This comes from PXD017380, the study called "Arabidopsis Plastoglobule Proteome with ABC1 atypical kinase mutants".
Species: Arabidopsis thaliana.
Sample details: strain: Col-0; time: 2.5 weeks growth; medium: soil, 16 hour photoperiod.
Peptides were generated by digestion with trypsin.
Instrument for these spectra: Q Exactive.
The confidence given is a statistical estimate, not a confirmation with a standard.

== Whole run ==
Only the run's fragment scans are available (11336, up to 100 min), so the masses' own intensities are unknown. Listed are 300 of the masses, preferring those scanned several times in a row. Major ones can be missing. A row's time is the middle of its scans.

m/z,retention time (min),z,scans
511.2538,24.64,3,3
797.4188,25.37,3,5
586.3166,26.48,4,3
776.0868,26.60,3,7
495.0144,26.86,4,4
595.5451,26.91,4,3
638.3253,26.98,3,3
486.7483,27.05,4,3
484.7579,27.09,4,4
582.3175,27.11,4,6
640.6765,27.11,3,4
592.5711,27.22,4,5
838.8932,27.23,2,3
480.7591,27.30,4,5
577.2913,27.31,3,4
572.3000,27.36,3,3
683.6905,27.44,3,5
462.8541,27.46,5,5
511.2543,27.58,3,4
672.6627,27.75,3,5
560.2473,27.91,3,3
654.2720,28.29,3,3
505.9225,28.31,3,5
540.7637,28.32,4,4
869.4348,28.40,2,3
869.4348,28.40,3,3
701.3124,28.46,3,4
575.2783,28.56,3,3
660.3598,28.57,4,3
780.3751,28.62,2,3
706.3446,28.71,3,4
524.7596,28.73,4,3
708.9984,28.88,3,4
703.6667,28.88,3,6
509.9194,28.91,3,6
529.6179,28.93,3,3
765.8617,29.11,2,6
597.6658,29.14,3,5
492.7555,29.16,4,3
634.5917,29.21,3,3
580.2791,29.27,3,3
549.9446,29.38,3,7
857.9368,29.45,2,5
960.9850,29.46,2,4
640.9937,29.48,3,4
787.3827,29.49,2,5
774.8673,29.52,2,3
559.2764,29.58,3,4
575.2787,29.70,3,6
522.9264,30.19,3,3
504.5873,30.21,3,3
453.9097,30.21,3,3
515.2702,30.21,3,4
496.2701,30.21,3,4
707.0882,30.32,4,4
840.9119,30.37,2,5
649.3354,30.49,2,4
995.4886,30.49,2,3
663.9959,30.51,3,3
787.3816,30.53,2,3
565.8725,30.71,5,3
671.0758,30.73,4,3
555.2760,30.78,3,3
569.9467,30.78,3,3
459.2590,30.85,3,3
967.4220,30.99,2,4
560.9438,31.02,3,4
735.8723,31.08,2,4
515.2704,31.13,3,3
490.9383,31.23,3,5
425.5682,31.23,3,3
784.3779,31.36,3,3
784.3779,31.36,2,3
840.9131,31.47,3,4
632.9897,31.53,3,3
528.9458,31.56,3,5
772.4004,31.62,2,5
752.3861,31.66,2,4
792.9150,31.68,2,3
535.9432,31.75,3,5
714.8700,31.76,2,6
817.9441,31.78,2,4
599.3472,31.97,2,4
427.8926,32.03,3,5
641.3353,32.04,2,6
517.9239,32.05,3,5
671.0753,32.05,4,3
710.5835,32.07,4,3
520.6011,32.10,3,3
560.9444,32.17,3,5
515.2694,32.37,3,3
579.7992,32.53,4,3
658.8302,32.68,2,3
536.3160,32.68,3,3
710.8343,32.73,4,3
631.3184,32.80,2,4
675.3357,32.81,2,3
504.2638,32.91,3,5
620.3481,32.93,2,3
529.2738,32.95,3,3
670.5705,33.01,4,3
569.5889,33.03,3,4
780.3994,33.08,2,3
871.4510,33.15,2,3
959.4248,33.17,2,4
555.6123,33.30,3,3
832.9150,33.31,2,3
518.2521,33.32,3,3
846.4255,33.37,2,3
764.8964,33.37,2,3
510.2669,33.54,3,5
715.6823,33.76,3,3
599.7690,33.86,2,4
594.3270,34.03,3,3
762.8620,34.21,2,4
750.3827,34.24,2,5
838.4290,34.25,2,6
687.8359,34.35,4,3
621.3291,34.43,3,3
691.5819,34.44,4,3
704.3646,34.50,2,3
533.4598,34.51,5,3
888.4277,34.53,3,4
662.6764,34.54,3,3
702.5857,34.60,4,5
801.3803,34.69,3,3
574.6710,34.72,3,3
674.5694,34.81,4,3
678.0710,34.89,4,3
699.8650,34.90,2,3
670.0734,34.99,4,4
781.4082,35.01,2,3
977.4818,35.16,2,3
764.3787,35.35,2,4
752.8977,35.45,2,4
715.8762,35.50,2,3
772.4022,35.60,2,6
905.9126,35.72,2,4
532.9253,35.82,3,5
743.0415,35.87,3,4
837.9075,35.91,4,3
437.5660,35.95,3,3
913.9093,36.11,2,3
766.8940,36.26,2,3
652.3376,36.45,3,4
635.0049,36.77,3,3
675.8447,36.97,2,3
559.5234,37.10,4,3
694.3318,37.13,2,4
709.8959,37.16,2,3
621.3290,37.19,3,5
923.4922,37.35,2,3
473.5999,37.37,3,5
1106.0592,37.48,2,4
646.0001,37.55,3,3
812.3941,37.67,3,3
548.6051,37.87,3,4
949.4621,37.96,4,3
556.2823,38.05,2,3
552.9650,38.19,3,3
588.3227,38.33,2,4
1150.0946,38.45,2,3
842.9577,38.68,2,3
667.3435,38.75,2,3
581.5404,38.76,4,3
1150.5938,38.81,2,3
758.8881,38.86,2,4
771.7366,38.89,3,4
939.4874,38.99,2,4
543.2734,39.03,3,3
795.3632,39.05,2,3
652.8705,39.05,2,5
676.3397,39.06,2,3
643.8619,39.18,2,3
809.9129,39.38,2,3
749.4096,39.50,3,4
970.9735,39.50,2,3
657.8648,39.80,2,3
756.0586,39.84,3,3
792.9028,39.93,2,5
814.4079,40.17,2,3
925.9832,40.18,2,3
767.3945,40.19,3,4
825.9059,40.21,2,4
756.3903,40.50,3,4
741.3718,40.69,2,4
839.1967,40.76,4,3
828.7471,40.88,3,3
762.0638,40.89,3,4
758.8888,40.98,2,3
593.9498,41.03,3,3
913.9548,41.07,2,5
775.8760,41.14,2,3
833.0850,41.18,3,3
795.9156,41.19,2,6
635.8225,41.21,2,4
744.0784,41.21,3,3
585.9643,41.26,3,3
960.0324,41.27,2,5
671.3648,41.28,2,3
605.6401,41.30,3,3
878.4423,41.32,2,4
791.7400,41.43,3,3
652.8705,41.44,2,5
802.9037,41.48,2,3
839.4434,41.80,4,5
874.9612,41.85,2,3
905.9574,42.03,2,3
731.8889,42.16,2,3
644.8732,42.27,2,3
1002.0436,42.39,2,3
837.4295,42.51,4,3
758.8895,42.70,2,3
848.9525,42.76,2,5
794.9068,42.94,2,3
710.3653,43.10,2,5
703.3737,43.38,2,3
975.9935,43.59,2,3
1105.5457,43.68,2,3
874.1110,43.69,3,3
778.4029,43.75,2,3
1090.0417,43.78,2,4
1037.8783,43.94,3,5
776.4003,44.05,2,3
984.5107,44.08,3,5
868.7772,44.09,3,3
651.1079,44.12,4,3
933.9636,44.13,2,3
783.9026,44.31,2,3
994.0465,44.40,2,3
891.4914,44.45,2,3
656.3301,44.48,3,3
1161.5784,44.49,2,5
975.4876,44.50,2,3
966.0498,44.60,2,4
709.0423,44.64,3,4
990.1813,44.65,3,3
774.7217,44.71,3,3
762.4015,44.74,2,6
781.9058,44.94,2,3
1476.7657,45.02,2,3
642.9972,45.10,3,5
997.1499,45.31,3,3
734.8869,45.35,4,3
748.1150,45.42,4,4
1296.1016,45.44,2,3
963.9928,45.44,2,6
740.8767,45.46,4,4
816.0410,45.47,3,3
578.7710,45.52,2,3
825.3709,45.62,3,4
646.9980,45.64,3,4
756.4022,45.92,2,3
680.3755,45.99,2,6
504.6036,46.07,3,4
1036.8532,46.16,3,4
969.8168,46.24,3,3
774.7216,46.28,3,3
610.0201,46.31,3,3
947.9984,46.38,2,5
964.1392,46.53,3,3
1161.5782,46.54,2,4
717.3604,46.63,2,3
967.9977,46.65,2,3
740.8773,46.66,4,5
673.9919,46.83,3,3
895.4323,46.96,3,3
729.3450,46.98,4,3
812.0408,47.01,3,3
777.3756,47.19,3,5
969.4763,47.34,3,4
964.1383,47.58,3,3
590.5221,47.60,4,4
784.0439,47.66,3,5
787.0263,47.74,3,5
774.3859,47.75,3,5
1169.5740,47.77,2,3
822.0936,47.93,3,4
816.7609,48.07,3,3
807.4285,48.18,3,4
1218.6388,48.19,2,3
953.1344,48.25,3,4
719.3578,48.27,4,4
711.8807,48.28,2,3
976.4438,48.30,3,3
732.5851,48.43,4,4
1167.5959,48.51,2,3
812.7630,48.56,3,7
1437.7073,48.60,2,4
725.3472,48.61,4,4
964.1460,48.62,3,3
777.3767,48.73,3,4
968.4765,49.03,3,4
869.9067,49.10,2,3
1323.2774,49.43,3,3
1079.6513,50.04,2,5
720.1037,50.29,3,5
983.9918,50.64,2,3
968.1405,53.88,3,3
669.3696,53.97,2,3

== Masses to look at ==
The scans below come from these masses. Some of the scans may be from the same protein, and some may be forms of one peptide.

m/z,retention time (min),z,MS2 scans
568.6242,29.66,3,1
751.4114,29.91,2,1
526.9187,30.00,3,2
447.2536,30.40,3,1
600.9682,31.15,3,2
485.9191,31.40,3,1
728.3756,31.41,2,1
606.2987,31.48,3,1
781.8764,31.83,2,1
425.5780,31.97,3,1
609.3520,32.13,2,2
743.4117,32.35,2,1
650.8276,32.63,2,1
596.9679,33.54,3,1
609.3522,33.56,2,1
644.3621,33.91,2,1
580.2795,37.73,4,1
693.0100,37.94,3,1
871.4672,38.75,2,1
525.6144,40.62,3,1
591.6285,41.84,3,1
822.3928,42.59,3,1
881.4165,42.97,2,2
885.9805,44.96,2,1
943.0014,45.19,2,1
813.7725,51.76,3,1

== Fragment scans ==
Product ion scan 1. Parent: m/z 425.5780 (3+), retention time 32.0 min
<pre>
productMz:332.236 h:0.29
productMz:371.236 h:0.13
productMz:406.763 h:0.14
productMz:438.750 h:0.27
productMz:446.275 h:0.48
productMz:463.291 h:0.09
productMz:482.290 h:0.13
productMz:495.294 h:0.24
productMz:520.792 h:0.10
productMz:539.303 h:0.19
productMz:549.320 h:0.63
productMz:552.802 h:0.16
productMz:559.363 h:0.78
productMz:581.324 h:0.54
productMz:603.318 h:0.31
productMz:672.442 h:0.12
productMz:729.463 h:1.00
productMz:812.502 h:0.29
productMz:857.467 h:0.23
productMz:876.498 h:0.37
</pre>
Matched peaks:
ion	m/z
y_3 +NK(+57.02)K	446.28
y_4 +L	559.36
y_5 +L	672.44
y_6 +G	729.46
y_7 +M(+15.99)	876.50
y_7²⁺	438.75
y_8²⁺ +I	495.29
y_9²⁺ +D	552.80
y_10²⁺ +G	581.32
y_7-CH4SO	812.50
y_10-CH4SO²⁺	549.32
Likeliest peptide: LGDIM(+15.99)GLLNK(+57.02)K
Confidence: likely, 65%
Other contenders: LGDIM(+15.99)GLLNKK(+57.02) (long shot, 5%); anything else (long shot, 30%)
Positional isomers that this scan does not fully resolve.
Source protein: Large ribosomal subunit protein bL19cy (At5g47190, Q8RXX5), if the peptide is right

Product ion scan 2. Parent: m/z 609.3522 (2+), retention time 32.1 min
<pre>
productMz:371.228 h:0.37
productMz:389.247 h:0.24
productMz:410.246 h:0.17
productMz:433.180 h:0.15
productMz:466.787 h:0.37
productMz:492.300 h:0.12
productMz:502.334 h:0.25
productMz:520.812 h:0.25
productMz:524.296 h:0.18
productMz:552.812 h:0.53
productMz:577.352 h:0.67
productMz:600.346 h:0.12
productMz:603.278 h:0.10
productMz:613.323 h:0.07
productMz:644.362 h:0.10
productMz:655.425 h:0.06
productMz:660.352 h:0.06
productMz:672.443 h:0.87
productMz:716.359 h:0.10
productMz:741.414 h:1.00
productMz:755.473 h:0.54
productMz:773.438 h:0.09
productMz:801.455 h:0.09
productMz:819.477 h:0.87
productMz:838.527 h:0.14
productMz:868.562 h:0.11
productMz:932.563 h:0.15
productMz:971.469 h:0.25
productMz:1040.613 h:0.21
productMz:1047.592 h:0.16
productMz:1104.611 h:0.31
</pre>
Matched peaks:
ion	m/z
y_3 +NKK	389.25
y_4 +L	502.33
y_6 +GL	672.44
y_7 +M(+15.99)	819.48
y_7²⁺	410.25
y_8 +I	932.56
y_8²⁺	466.79
y_9 +D	1047.59
y_9²⁺	524.30
y_10 +G	1104.61
y_10²⁺	552.81
b_6	603.28
b_7 +L	716.36
y_6-NH3	655.43
y_8-CH4SO	868.56
y_9-CH4SO²⁺	492.30
y_10-CH4SO	1040.61
y_10-CH4SO²⁺	520.81
parent-CH4SO²⁺	577.35
parent-H2O²⁺	600.35
Likeliest peptide: LGDIM(+15.99)GLLNKK
Confidence: near certain, 99%
Source protein: Large ribosomal subunit protein bL19cy (At5g47190, Q8RXX5)

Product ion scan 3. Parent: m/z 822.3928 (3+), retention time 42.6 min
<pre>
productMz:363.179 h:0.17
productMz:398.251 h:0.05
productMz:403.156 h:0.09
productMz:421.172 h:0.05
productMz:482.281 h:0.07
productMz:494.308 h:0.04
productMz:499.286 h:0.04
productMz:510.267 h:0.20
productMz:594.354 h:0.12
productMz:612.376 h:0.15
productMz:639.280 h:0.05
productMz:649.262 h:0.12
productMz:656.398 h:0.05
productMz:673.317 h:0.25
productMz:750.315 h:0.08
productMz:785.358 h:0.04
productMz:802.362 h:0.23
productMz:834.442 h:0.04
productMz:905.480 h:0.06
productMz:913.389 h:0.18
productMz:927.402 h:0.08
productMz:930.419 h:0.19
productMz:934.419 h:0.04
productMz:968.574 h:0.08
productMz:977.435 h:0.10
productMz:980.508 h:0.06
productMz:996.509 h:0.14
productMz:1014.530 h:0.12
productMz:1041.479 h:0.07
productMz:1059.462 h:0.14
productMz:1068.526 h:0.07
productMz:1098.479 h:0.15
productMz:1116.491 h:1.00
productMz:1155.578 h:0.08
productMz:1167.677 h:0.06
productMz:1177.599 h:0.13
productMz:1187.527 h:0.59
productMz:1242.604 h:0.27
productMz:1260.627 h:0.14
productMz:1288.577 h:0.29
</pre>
Matched peaks:
ion	m/z
y_5	673.32
y_6 +E	802.36
y_7 +Q	930.42
y_8 +E	1059.46
y_9 +G	1116.49
y_10 +A	1187.53
y_11 +T	1288.58
y_15²⁺	927.40
b_6	612.38
b_9 +PSW(+31.99)	1014.53
b_10 +Y	1177.60
y_7-NH3	913.39
y_9-H2O	1098.48
b_9-H2O	996.51
b_11-H2O	1260.63
int QEY	421.17
Likeliest peptide: IGILNTPSW(+31.99)YTAGEQEYFTDK
Confidence: toss-up, 40%
Other contenders: anything else (toss-up, 60%)
Source protein: Photosystem I chlorophyll a/b-binding protein 2, chloroplastic (LHCA2, Q9SYW8), if the peptide is right

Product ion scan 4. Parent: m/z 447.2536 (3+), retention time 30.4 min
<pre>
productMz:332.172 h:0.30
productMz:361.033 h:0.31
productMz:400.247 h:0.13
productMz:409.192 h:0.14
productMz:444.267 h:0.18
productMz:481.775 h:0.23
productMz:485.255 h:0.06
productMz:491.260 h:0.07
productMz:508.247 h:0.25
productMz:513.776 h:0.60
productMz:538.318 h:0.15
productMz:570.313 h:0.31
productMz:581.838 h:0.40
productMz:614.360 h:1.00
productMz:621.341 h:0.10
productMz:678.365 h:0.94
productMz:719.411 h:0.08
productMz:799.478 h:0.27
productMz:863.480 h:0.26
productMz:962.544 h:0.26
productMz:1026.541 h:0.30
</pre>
Matched peaks:
ion	m/z
y_3 +M(+15.99)SR	409.19
y_4 +V	508.25
y_5 +I	621.34
y_6 +G	678.37
y_7 +K(+57.02)	863.48
y_8 +Y	1026.54
y_8²⁺	513.78
y_9²⁺ +I	570.31
b_6	719.41
y_7-CH4SO	799.48
y_8-CH4SO	962.54
y_8-CH4SO²⁺	481.78
y_9-CH4SO²⁺	538.32
Likeliest peptide: LSIYK(+57.02)GIVM(+15.99)SR
Confidence: very likely, 90%
Source protein: Large ribosomal subunit protein bL19cy (At5g47190, Q8RXX5) (or a close relative)

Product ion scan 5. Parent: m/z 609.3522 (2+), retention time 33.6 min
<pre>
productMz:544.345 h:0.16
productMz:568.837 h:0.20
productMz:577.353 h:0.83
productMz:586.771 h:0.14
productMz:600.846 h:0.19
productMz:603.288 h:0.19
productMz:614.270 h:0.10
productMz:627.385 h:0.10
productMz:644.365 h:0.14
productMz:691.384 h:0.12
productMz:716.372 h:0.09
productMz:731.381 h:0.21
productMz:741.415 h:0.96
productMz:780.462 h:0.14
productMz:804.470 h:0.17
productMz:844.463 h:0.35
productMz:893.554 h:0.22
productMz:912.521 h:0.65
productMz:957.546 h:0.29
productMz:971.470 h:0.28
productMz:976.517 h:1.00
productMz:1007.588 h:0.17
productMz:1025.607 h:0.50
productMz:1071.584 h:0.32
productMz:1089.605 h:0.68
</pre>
Matched peaks:
ion	m/z
y_5	544.35
y_6 +M(+15.99)	691.38
y_7 +I	804.47
y_9 +GD	976.52
y_10 +L	1089.61
b_7	731.38
b_8 +L	844.46
b_9 +L	957.55
b_10 +N	1071.58
y_6-CH4SO	627.39
y_9-CH4SO	912.52
y_10-CH4SO	1025.61
b_8-CH4SO	780.46
b_9-CH4SO	893.55
b_10-CH4SO	1007.59
parent-CH4SO²⁺	577.35
parent-NH3²⁺	600.85
Likeliest peptide: KLGDIM(+15.99)GLLNK
Confidence: near certain, 99%
Source protein: Large ribosomal subunit protein bL19cy (At5g47190, Q8RXX5)

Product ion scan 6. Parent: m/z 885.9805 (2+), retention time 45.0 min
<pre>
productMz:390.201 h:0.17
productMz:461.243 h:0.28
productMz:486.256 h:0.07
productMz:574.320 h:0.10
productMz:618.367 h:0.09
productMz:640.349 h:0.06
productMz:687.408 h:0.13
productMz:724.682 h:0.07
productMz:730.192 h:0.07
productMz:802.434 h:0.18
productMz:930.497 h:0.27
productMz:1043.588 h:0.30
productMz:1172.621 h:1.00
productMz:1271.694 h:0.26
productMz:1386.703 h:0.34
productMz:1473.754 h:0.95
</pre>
Matched peaks:
ion	m/z
y_4	390.20
y_5 +A	461.24
y_6 +I	574.32
y_7 +L	687.41
y_8 +D	802.43
y_9 +Q	930.50
y_10 +L	1043.59
y_11 +E	1172.62
y_12 +V	1271.69
y_13 +D	1386.70
y_14 +S	1473.75
Likeliest peptide: LALSDVELQDLIAGADK
Confidence: near certain, 99%
Source protein: Thylakoid lumenal 19 kDa protein, chloroplastic (At3g63540, P82658)

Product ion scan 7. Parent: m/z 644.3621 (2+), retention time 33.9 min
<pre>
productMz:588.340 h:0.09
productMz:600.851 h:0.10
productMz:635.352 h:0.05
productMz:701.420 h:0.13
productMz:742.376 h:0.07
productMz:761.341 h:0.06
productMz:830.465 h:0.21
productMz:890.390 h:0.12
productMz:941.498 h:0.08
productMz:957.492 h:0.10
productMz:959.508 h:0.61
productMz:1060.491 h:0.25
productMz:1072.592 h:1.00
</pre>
Matched peaks:
ion	m/z
y_5	588.34
y_6 +L	701.42
y_7 +E	830.47
y_8 +E	959.51
y_9 +L	1072.59
y_10²⁺ +K	600.85
b_8	957.49
y_8-H2O	941.50
parent-H2O²⁺	635.35
Likeliest peptide: SKLEELEQLAK
Confidence: near certain, 99%
Source protein: hypothetical protein (At1g28510, A0A654EDP4)

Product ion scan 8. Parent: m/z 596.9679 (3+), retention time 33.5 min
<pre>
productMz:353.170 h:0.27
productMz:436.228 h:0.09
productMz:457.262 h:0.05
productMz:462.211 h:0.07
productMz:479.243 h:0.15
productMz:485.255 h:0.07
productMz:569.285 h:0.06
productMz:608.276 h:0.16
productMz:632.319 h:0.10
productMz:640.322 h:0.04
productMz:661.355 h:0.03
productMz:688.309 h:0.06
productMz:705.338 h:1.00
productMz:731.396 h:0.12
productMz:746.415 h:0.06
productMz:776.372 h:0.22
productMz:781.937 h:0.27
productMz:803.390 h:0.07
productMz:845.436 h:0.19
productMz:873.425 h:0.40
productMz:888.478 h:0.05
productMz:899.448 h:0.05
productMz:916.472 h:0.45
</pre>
Matched peaks:
ion	m/z
y_3 +W(+3.99)NR	479.24
y_4 +E	608.28
y_5 +P	705.34
y_5²⁺	353.17
y_6 +A	776.37
y_7 +P	873.43
b_4	485.26
b_5 +F	632.32
b_6 +V	731.40
b_7 +N	845.44
b_8 +A	916.47
y_3-NH3	462.21
y_5-NH3	688.31
b_8-NH3	899.45
a_8	888.48
Likeliest peptide: LYAHFVNAPAPEW(+3.99)NR
Confidence: very likely, 85%
Other contenders: anything else (long shot, 15%)
Source protein: Thylakoid lumenal 19 kDa protein, chloroplastic (At3g63540, P82658)

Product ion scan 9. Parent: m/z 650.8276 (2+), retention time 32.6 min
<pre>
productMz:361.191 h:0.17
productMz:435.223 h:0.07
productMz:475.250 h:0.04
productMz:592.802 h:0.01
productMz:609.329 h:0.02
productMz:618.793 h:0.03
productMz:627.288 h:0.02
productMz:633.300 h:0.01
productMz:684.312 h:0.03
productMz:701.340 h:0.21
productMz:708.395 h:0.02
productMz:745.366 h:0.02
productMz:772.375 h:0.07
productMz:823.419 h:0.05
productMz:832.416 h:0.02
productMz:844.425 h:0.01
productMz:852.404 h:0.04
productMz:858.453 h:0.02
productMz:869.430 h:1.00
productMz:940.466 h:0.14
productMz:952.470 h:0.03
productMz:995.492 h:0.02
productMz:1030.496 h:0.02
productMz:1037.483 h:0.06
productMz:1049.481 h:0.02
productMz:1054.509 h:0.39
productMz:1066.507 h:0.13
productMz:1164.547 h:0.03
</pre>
Matched peaks:
ion	m/z
y_3 +WNR	475.25
y_5 +PE	701.34
y_6 +A	772.38
y_7 +P	869.43
y_7²⁺	435.22
y_8 +A	940.47
y_9 +N	1054.51
b_3 +FVN	361.19
y_5-NH3	684.31
y_7-NH3	852.40
y_9-NH3	1037.48
Likeliest peptide: FVNAPAPEWNR
Confidence: near certain, 99%
Source protein: Thylakoid lumenal 19 kDa protein, chloroplastic (At3g63540, P82658)

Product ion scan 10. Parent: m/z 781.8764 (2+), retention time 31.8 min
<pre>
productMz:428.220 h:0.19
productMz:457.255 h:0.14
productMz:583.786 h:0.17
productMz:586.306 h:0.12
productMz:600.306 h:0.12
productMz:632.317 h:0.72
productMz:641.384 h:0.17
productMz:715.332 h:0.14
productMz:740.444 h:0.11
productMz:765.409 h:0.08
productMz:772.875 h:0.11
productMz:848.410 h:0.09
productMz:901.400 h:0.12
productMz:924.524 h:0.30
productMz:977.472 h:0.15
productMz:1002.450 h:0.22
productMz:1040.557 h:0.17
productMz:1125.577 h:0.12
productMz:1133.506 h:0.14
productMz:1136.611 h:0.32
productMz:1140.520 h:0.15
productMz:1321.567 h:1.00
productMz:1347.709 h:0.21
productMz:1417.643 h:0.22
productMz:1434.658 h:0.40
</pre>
Matched peaks:
ion	m/z
y_5	715.33
y_7 +AD	901.40
y_8 +T	1002.45
y_9 +M	1133.51
y_11 +ST	1321.57
y_12 +L	1434.66
b_8	848.41
b_9 +E	977.47
b_10 +Y	1140.52
y_12-NH3	1417.64
parent-H2O²⁺	772.88
Likeliest peptide: KLSTMTADEYFEK
Confidence: near certain, 99%
Source protein: ATP synthase subunit d, mitochondrial (At3g52300, Q9FT52)

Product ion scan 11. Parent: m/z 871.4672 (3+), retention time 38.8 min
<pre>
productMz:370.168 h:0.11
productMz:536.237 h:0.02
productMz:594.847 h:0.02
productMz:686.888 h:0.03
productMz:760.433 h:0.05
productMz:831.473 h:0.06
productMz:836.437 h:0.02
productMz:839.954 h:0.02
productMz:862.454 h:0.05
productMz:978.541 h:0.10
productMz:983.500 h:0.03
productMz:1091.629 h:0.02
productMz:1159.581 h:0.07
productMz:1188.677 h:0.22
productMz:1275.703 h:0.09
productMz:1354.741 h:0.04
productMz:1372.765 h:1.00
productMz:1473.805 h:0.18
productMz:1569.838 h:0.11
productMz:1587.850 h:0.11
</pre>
Matched peaks: -
Likeliest peptide: no reliable match

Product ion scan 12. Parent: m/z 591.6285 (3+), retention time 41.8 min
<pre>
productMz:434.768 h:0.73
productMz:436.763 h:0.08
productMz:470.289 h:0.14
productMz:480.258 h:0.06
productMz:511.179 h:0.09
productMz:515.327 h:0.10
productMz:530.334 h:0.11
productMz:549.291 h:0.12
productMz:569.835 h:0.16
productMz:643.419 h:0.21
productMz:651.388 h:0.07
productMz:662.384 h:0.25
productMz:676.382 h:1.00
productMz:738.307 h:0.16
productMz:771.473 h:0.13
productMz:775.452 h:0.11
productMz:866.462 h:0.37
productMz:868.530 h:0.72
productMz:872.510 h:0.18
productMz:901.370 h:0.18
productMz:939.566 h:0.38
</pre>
Matched peaks:
ion	m/z
y_5	549.29
y_6 +I	662.38
y_7 +L	775.45
y_8 +P	872.51
y_8²⁺	436.76
b_6	511.18
b_8 +LN	738.31
b_9 +Y	901.37
Likeliest peptide: SGGLGDLNYPLISDVTK with an aluminium ion in place of three protons (+23.958 Da); the site is not settled
Confidence: toss-up, 40%
Other contenders: anything else (toss-up, 60%)
Source protein: 2-Cys peroxiredoxin BAS1, chloroplastic (BAS1, Q96291), if the peptide is right

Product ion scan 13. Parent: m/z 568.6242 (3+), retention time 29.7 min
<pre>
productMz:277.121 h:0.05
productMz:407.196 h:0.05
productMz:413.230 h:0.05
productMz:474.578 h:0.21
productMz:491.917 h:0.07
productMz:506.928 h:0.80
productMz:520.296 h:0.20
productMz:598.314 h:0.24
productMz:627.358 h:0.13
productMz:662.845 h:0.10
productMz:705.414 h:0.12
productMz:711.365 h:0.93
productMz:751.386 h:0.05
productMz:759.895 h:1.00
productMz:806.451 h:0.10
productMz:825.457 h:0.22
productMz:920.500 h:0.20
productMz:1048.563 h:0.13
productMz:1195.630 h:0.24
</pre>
Matched peaks:
ion	m/z
y_4	520.30
y_5 +K(+57.02)	705.41
y_6 +T	806.45
y_7 +N	920.50
y_8 +Q	1048.56
y_9 +F	1195.63
y_9²⁺	598.31
y_10²⁺ +E	662.85
y_11²⁺ +P	711.37
y_11³⁺	474.58
y_12²⁺ +P	759.90
y_12³⁺	506.93
y_12-NH3²⁺	751.39
int EF	277.12
Likeliest peptide: NAPPEFQNTK(+57.02)LMTR
Confidence: likely, 75%
Other contenders: anything else (long shot, 25%)
Source protein: Oxygen-evolving enhancer protein 1-1, chloroplastic (PSBO1, P23321), if the peptide is right

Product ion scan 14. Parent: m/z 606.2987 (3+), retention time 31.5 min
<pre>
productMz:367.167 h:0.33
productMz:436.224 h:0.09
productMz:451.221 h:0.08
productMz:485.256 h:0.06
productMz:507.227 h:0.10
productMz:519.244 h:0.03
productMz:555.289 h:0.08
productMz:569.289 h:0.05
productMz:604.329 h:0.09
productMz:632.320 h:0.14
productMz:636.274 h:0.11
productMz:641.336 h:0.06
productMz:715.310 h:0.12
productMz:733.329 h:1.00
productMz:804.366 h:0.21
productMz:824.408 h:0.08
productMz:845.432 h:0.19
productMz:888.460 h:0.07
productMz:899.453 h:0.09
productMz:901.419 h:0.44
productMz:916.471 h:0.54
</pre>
Compared with scan 8, this peptide measures about 27.99 Da heavier. Shared peaks include that scan's b_4, b_5, b_7 and b_8. Moved by the same mass, divided by the ion's charge: that scan's y_4 to 636.27, y_5 to 733.33, y_5²⁺ to 367.17, y_6 to 804.37, y_7 to 901.42.
Matched peaks:
ion	m/z
y_4	636.27
y_5 +P	733.33
y_5²⁺	367.17
y_6 +A	804.37
y_7 +P	901.42
b_4	485.26
b_5 +F	632.32
b_7 +VN	845.43
b_8 +A	916.47
a_5	604.33
Likeliest peptide: LYAHFVNAPAPEW(+31.99)NR
Confidence: very likely, 85%
Other contenders: anything else (long shot, 15%)
Source protein: Thylakoid lumenal 19 kDa protein, chloroplastic (At3g63540, P82658)

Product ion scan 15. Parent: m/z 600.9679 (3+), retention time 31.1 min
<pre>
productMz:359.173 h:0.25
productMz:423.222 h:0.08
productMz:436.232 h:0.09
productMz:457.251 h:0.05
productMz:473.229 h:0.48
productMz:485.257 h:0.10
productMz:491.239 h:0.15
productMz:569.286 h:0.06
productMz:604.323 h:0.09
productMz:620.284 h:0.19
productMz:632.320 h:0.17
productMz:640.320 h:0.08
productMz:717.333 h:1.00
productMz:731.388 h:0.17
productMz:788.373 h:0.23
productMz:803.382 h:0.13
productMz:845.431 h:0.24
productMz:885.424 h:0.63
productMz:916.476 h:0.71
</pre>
Compared with scan 8, the neutral mass is about 12.00 Da heavier. Recurring here: that scan's b_4, b_5, b_6, b_7 and b_8. Moved by the same mass, divided by the ion's charge: that scan's y_3 to 491.24, y_4 to 620.28, y_5 to 717.33, y_5²⁺ to 359.17, y_6 to 788.37.
Matched peaks:
ion	m/z
y_3 +W(+15.99)NR	491.24
y_4 +E	620.28
y_5 +P	717.33
y_5²⁺	359.17
y_6 +A	788.37
y_7 +P	885.42
b_4	485.26
b_5 +F	632.32
b_6 +V	731.39
b_7 +N	845.43
b_7²⁺	423.22
b_8 +A	916.48
y_3-H2O	473.23
Likeliest peptide: LYAHFVNAPAPEW(+15.99)NR
Confidence: likely, 70%
Other contenders: anything else (long shot, 30%)
Source protein: Thylakoid lumenal 19 kDa protein, chloroplastic (At3g63540, P82658), if the peptide is right

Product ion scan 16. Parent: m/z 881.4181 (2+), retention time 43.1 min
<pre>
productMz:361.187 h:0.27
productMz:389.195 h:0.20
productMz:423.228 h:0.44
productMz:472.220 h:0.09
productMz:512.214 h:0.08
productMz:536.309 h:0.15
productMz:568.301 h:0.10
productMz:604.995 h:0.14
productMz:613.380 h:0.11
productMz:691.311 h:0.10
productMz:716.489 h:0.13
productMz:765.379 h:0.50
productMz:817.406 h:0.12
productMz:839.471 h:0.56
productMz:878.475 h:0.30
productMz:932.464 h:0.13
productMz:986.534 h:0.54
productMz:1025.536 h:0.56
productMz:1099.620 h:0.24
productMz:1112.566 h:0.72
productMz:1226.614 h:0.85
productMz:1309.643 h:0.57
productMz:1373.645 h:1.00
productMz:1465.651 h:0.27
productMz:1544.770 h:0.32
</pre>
Matched peaks:
ion	m/z
y_3 +FEK	423.23
y_4 +I	536.31
y_6 +ND	765.38
y_7 +I	878.48
y_8 +F	1025.54
y_9 +S	1112.57
y_10 +N	1226.61
y_11 +M(+15.99)	1373.65
y_11-CH4SO	1309.64
Likeliest peptide: AM(+15.99)GIM(+15.99)NSFINDIFEK
Confidence: near certain, 99%
Source protein: Histone H2B.3 (At2g28720, Q9SI96) (or a close relative)

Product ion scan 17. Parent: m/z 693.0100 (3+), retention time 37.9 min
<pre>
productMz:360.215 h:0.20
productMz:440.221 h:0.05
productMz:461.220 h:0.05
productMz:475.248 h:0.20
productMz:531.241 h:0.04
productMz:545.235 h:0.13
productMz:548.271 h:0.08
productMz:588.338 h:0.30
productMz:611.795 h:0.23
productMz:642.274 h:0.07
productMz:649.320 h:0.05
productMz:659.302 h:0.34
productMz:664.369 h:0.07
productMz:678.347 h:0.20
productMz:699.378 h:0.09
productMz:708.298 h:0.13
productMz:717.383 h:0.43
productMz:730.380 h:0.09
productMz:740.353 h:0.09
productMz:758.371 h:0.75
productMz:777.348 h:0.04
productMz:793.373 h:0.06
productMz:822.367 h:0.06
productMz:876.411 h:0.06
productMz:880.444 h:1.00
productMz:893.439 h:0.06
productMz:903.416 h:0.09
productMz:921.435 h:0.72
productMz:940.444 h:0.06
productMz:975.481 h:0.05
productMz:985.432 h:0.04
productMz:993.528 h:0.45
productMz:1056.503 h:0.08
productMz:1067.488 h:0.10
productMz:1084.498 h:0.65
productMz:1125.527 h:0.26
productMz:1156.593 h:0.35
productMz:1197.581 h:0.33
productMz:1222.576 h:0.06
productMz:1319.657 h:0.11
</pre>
Matched peaks:
ion	m/z
y_5	475.25
y_6 +I	588.34
y_7 +E	717.38
y_8 +Y	880.44
y_9 +L	993.53
y_10 +Y	1156.59
y_11 +Y	1319.66
b_5	531.24
b_6 +Q	659.30
b_7 +V	758.37
b_8 +Y	921.44
b_8²⁺	461.22
b_9 +Y	1084.50
b_10 +L	1197.58
b_6-NH3	642.27
b_7-H2O	740.35
b_8-H2O	903.42
b_13-NH3²⁺	793.37
a_7	730.38
a_8	893.44
a_9	1056.50
int YYL	440.22
Likeliest peptide: KDETGQVYYLYEIDGVGK
Confidence: near certain, 99%
Source protein: Thylakoid lumenal 19 kDa protein, chloroplastic (At3g63540, P82658)

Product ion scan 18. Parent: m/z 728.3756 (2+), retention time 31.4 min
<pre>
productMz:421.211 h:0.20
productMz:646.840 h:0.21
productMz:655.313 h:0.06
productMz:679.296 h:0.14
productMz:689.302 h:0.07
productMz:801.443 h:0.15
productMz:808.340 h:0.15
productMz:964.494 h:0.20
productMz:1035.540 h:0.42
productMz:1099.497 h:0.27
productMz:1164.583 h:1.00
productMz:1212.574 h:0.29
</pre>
Matched peaks:
ion	m/z
y_7	801.44
y_8 +Y	964.49
y_9 +A	1035.54
y_10 +E	1164.58
y_11²⁺ +K	646.84
b_3 +YKE	421.21
b_5 +AY	655.31
b_9	1099.50
b_10 +I	1212.57
Likeliest peptide: YKEAYDSIEIPK
Confidence: near certain, 99%
Source protein: ATP synthase subunit d, mitochondrial (At3g52300, Q9FT52)

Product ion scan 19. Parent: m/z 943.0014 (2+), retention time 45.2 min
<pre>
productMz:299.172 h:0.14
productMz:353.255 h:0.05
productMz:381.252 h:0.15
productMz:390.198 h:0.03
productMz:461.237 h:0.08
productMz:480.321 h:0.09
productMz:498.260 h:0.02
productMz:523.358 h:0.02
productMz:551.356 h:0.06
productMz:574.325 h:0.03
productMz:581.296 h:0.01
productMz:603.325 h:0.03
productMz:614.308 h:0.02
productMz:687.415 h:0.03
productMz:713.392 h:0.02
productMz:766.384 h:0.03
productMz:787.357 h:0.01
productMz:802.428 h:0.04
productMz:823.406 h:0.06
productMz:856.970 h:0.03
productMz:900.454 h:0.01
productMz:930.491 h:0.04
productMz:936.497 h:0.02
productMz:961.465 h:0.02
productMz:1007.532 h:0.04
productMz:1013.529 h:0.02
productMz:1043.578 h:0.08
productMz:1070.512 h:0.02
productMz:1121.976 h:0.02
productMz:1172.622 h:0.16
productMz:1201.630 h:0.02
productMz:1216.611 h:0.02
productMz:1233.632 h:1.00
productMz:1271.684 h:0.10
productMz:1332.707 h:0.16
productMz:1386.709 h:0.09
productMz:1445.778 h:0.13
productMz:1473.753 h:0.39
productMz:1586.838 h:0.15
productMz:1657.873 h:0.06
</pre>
Relative to scan 6, the neutral mass is about 114.04 Da heavier. Shared peaks include scan 6's y_7, y_8, y_9, y_10, y_11, y_12, y_13 and y_14.
Matched peaks:
ion	m/z
y_4	390.20
y_5 +A	461.24
y_6 +I	574.33
y_7 +L	687.42
y_8 +D	802.43
y_9 +Q	930.49
y_10 +L	1043.58
y_11 +E	1172.62
y_12 +V	1271.68
y_13 +D	1386.71
y_14 +S	1473.75
y_15 +L	1586.84
y_16 +A	1657.87
b_3 +NLA	299.17
b_6 +LSD	614.31
b_7 +V	713.39
Likeliest peptide: NLALSDVELQDLIAGADK
Confidence: near certain, 99%
Source protein: Thylakoid lumenal 19 kDa protein, chloroplastic (At3g63540, P82658)

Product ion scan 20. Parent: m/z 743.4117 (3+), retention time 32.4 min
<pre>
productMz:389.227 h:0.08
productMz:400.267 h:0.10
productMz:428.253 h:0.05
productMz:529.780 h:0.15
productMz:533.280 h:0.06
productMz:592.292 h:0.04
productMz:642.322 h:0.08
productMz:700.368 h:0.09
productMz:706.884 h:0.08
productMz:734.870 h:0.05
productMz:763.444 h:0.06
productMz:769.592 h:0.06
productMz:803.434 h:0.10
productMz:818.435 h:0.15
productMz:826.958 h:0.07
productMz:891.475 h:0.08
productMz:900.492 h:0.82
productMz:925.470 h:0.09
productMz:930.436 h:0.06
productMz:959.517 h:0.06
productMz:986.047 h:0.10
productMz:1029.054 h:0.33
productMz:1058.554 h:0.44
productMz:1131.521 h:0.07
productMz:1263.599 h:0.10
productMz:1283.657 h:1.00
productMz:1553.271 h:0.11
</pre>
Matched peaks:
ion	m/z
y_8	803.43
y_11 +PGT	1058.55
y_11²⁺	529.78
y_13 +PQ	1283.66
y_16²⁺ +QLK	826.96
y_17²⁺ +F	900.49
y_20²⁺ +SGI	1029.05
b_5	428.25
y_16-NH3²⁺	818.44
y_17-H2O²⁺	891.48
Likeliest peptide: GLSGIFQLKPQPGTTASGKPDK via the M+1 peak
Confidence: very likely, 90%
Source protein: hypothetical protein (At1g28510, A0A654EDP4)

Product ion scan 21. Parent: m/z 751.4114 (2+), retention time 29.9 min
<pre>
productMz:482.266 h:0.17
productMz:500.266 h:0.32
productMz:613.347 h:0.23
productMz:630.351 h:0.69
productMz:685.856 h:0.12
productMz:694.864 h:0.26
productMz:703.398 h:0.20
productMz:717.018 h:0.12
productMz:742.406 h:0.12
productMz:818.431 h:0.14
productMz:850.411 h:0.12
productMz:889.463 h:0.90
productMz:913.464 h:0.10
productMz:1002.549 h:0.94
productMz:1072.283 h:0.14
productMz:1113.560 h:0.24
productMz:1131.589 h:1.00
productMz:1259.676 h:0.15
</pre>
Matched peaks:
ion	m/z
y_6	703.40
y_7 +D	818.43
y_8 +A	889.46
y_9 +I	1002.55
y_10 +E	1131.59
y_11 +K	1259.68
y_11²⁺	630.35
y_12²⁺ +E	694.86
b_4	500.27
b_5 +I	613.35
y_10-H2O	1113.56
y_12-H2O²⁺	685.86
b_4-H2O	482.27
parent-H2O²⁺	742.41
Likeliest peptide: LEKEIADVQEISK
Confidence: near certain, 99%
Source protein: ATP synthase subunit d, mitochondrial (At3g52300, Q9FT52)

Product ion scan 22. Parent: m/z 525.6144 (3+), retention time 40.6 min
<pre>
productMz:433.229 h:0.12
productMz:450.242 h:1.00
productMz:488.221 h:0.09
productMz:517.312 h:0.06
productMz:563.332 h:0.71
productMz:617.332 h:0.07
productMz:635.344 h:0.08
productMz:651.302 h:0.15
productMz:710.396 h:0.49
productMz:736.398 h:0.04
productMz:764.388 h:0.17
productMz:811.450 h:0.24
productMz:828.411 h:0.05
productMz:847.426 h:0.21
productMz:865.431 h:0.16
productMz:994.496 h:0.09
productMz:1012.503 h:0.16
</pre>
Matched peaks:
ion	m/z
y_4	450.24
y_5 +L	563.33
y_6 +F	710.40
y_7 +T	811.45
b_5	651.30
b_6 +L	764.39
b_7 +T	865.43
b_8 +F	1012.50
b_7-H2O	847.43
b_8-H2O	994.50
Likeliest peptide: TEKEYLTFLAGFR
Confidence: very likely, 90%
Source protein: Thylakoid lumenal 19 kDa protein, chloroplastic (At3g63540, P82658)

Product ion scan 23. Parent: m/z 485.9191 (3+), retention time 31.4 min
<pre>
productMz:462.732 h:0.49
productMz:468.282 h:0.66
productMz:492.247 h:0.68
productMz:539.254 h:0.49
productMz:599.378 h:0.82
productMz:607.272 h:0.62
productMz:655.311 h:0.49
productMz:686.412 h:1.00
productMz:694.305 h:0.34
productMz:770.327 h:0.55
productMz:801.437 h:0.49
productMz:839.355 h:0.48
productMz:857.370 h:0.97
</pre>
Matched peaks:
ion	m/z
y_5	599.38
y_6 +S	686.41
y_7 +D	801.44
b_4	492.25
b_5 +Y	655.31
b_7 +DS	857.37
y_4-H2O	468.28
b_7-H2O	839.36
Likeliest peptide: YKEAYDSIEIPK
Confidence: very likely, 90%
Source protein: ATP synthase subunit d, mitochondrial (At3g52300, Q9FT52)

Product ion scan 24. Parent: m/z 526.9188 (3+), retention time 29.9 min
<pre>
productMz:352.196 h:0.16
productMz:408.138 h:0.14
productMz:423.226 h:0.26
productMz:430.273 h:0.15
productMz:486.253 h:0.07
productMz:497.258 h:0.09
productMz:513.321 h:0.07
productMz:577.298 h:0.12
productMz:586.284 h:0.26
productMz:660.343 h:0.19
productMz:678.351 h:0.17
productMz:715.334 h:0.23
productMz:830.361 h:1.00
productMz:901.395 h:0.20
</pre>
Matched peaks:
ion	m/z
y_3 +FEK	423.23
y_4 +Y	586.28
y_5 +E	715.33
y_6 +D	830.36
y_7 +A	901.40
b_4	430.27
b_5 +M(+15.99)	577.30
b_6 +T	678.35
b_6-H2O	660.34
int DEY	408.14
Likeliest peptide: KLSTM(+15.99)TADEYFEK
Confidence: near certain, 99%
Source protein: ATP synthase subunit d, mitochondrial (At3g52300, Q9FT52)

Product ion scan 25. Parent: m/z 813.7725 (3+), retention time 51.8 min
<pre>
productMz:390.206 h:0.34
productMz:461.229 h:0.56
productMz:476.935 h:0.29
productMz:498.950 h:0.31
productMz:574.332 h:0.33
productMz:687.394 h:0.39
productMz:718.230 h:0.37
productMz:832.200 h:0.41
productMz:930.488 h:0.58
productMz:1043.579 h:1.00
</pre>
Relative to scan 19, the neutral mass is about 554.31 Da heavier. The peaks in common include that scan's y_5, y_9 and y_10.
Matched peaks:
ion	m/z
y_5	461.23
y_7 +LI	687.39
y_9 +QD	930.49
y_10 +L	1043.58
Likeliest peptide: DVILNNLALSDVELQDLIAGADK
Confidence: toss-up, 60%
Other contenders: anything else (toss-up, 40%)
Source protein: Thylakoid lumenal 19 kDa protein, chloroplastic (At3g63540, P82658), if the peptide is right

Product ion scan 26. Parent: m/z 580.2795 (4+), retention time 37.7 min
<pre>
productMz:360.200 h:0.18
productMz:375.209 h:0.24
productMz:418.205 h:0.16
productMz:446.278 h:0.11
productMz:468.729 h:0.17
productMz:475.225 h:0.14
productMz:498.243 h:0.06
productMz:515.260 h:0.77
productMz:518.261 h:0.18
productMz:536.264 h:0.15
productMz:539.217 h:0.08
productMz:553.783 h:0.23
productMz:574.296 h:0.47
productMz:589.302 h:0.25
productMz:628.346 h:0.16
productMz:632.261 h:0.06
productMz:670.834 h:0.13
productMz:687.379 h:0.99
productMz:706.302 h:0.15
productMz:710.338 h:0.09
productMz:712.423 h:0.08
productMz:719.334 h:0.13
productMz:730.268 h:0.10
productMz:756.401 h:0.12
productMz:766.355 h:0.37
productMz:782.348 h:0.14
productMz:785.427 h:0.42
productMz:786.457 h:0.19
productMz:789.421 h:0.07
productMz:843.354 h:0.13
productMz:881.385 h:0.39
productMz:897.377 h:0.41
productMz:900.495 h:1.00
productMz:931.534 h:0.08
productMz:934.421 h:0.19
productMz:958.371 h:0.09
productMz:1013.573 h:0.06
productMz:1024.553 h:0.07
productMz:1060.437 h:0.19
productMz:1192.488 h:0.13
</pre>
Matched peaks:
ion	m/z
y_4	418.21
y_5 +P	515.26
y_6 +L	628.35
y_7 +Q	756.40
b_6	730.27
b_7 +I	843.35
b_8 +D	958.37
b_10 +YA	1192.49
b_11²⁺ +A	632.26
Likeliest peptide: FKEEDGIDYAAVTVQLPGGER with an aluminium ion in place of three protons (+23.958 Da); the site is not settled
Confidence: toss-up, 40%
Other contenders: anything else (toss-up, 60%)
Source protein: Oxygen-evolving enhancer protein 1-1, chloroplastic (PSBO1, P23321) (or a close relative), if the peptide is right

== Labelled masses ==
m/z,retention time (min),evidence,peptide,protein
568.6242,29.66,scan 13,NAPPEFQNTK(+57.02)LMTR (uncertain),"PSBO1, if the peptide is right"
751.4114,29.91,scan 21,LEKEIADVQEISK,At3g52300
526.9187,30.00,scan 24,KLSTM(+15.99)TADEYFEK,At3g52300
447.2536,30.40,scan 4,LSIYK(+57.02)GIVM(+15.99)SR,At5g47190 (or a close relative)
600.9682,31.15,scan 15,LYAHFVNAPAPEW(+15.99)NR (uncertain),"At3g63540, if the peptide is right"
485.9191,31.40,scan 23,YKEAYDSIEIPK,At3g52300
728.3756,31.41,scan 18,YKEAYDSIEIPK,At3g52300
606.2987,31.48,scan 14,LYAHFVNAPAPEW(+31.99)NR,At3g63540
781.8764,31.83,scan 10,KLSTMTADEYFEK,At3g52300
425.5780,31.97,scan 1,LGDIM(+15.99)GLLNK(+57.02)K (uncertain),"At5g47190, if the peptide is right"
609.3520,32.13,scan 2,LGDIM(+15.99)GLLNKK,At5g47190
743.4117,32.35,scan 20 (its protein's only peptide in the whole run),GLSGIFQLKPQPGTTASGKPDK via the M+1 peak,hypothetical protein (A0A654EDP4) (rests on one peptide)
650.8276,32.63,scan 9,FVNAPAPEWNR,At3g63540
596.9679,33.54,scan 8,LYAHFVNAPAPEW(+3.99)NR,At3g63540
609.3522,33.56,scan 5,KLGDIM(+15.99)GLLNK,At5g47190
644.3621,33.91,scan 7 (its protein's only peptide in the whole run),SKLEELEQLAK,hypothetical protein (A0A654EDP4) (rests on one peptide)
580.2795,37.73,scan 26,"FKEEDGIDYAAVTVQLPGGER, carrying an aluminium ion in place of three protons (+23.958 Da) at an undetermined site (only a guess)","PSBO1 (or a close relative), if the peptide is right"
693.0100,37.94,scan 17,KDETGQVYYLYEIDGVGK,At3g63540
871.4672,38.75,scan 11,not assigned,-
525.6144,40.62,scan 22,TEKEYLTFLAGFR,At3g63540
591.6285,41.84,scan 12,SGGLGDLNYPLISDVTK + an aluminium ion in place of three protons (+23.958 Da) (site open) (only a guess),"BAS1, if the peptide is right"
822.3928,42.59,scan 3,IGILNTPSW(+31.99)YTAGEQEYFTDK (only a guess),"LHCA2, if the peptide is right"
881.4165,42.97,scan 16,AM(+15.99)GIM(+15.99)NSFINDIFEK,At2g28720 (or a close relative)
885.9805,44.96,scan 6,LALSDVELQDLIAGADK,At3g63540
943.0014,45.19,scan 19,NLALSDVELQDLIAGADK,At3g63540
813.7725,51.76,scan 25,DVILNNLALSDVELQDLIAGADK (uncertain),"At3g63540, if the peptide is right"

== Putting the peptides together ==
- Scans 2, 4 and 5: 3 peptides of Large ribosomal subunit protein bL19cy (At5g47190, Q8RXX5). These scans cover residues 114-125 and 158-168 of its 229 residues. 1 of the peptides could also come from a close relative. Scan 1 may belong here too.
- Scans 6, 8, 9, 14, 17, 19 and 22: 6 peptides of Thylakoid lumenal 19 kDa protein, chloroplastic (At3g63540, P82658). These scans cover residues 120-132, 143-160, 167-184 and 197-211 of its 229 residues. Scans 15 and 25 may belong here too.
- Scans 7 and 20: 2 peptides of hypothetical protein (At1g28510, A0A654EDP4). These scans cover residues 135-145 and 148-169 of its 171 residues.
- Scans 10, 18, 21, 23 and 24: 3 peptides of ATP synthase subunit d, mitochondrial (At3g52300, Q9FT52). These scans cover residues 79-90 and 124-149 of its 168 residues.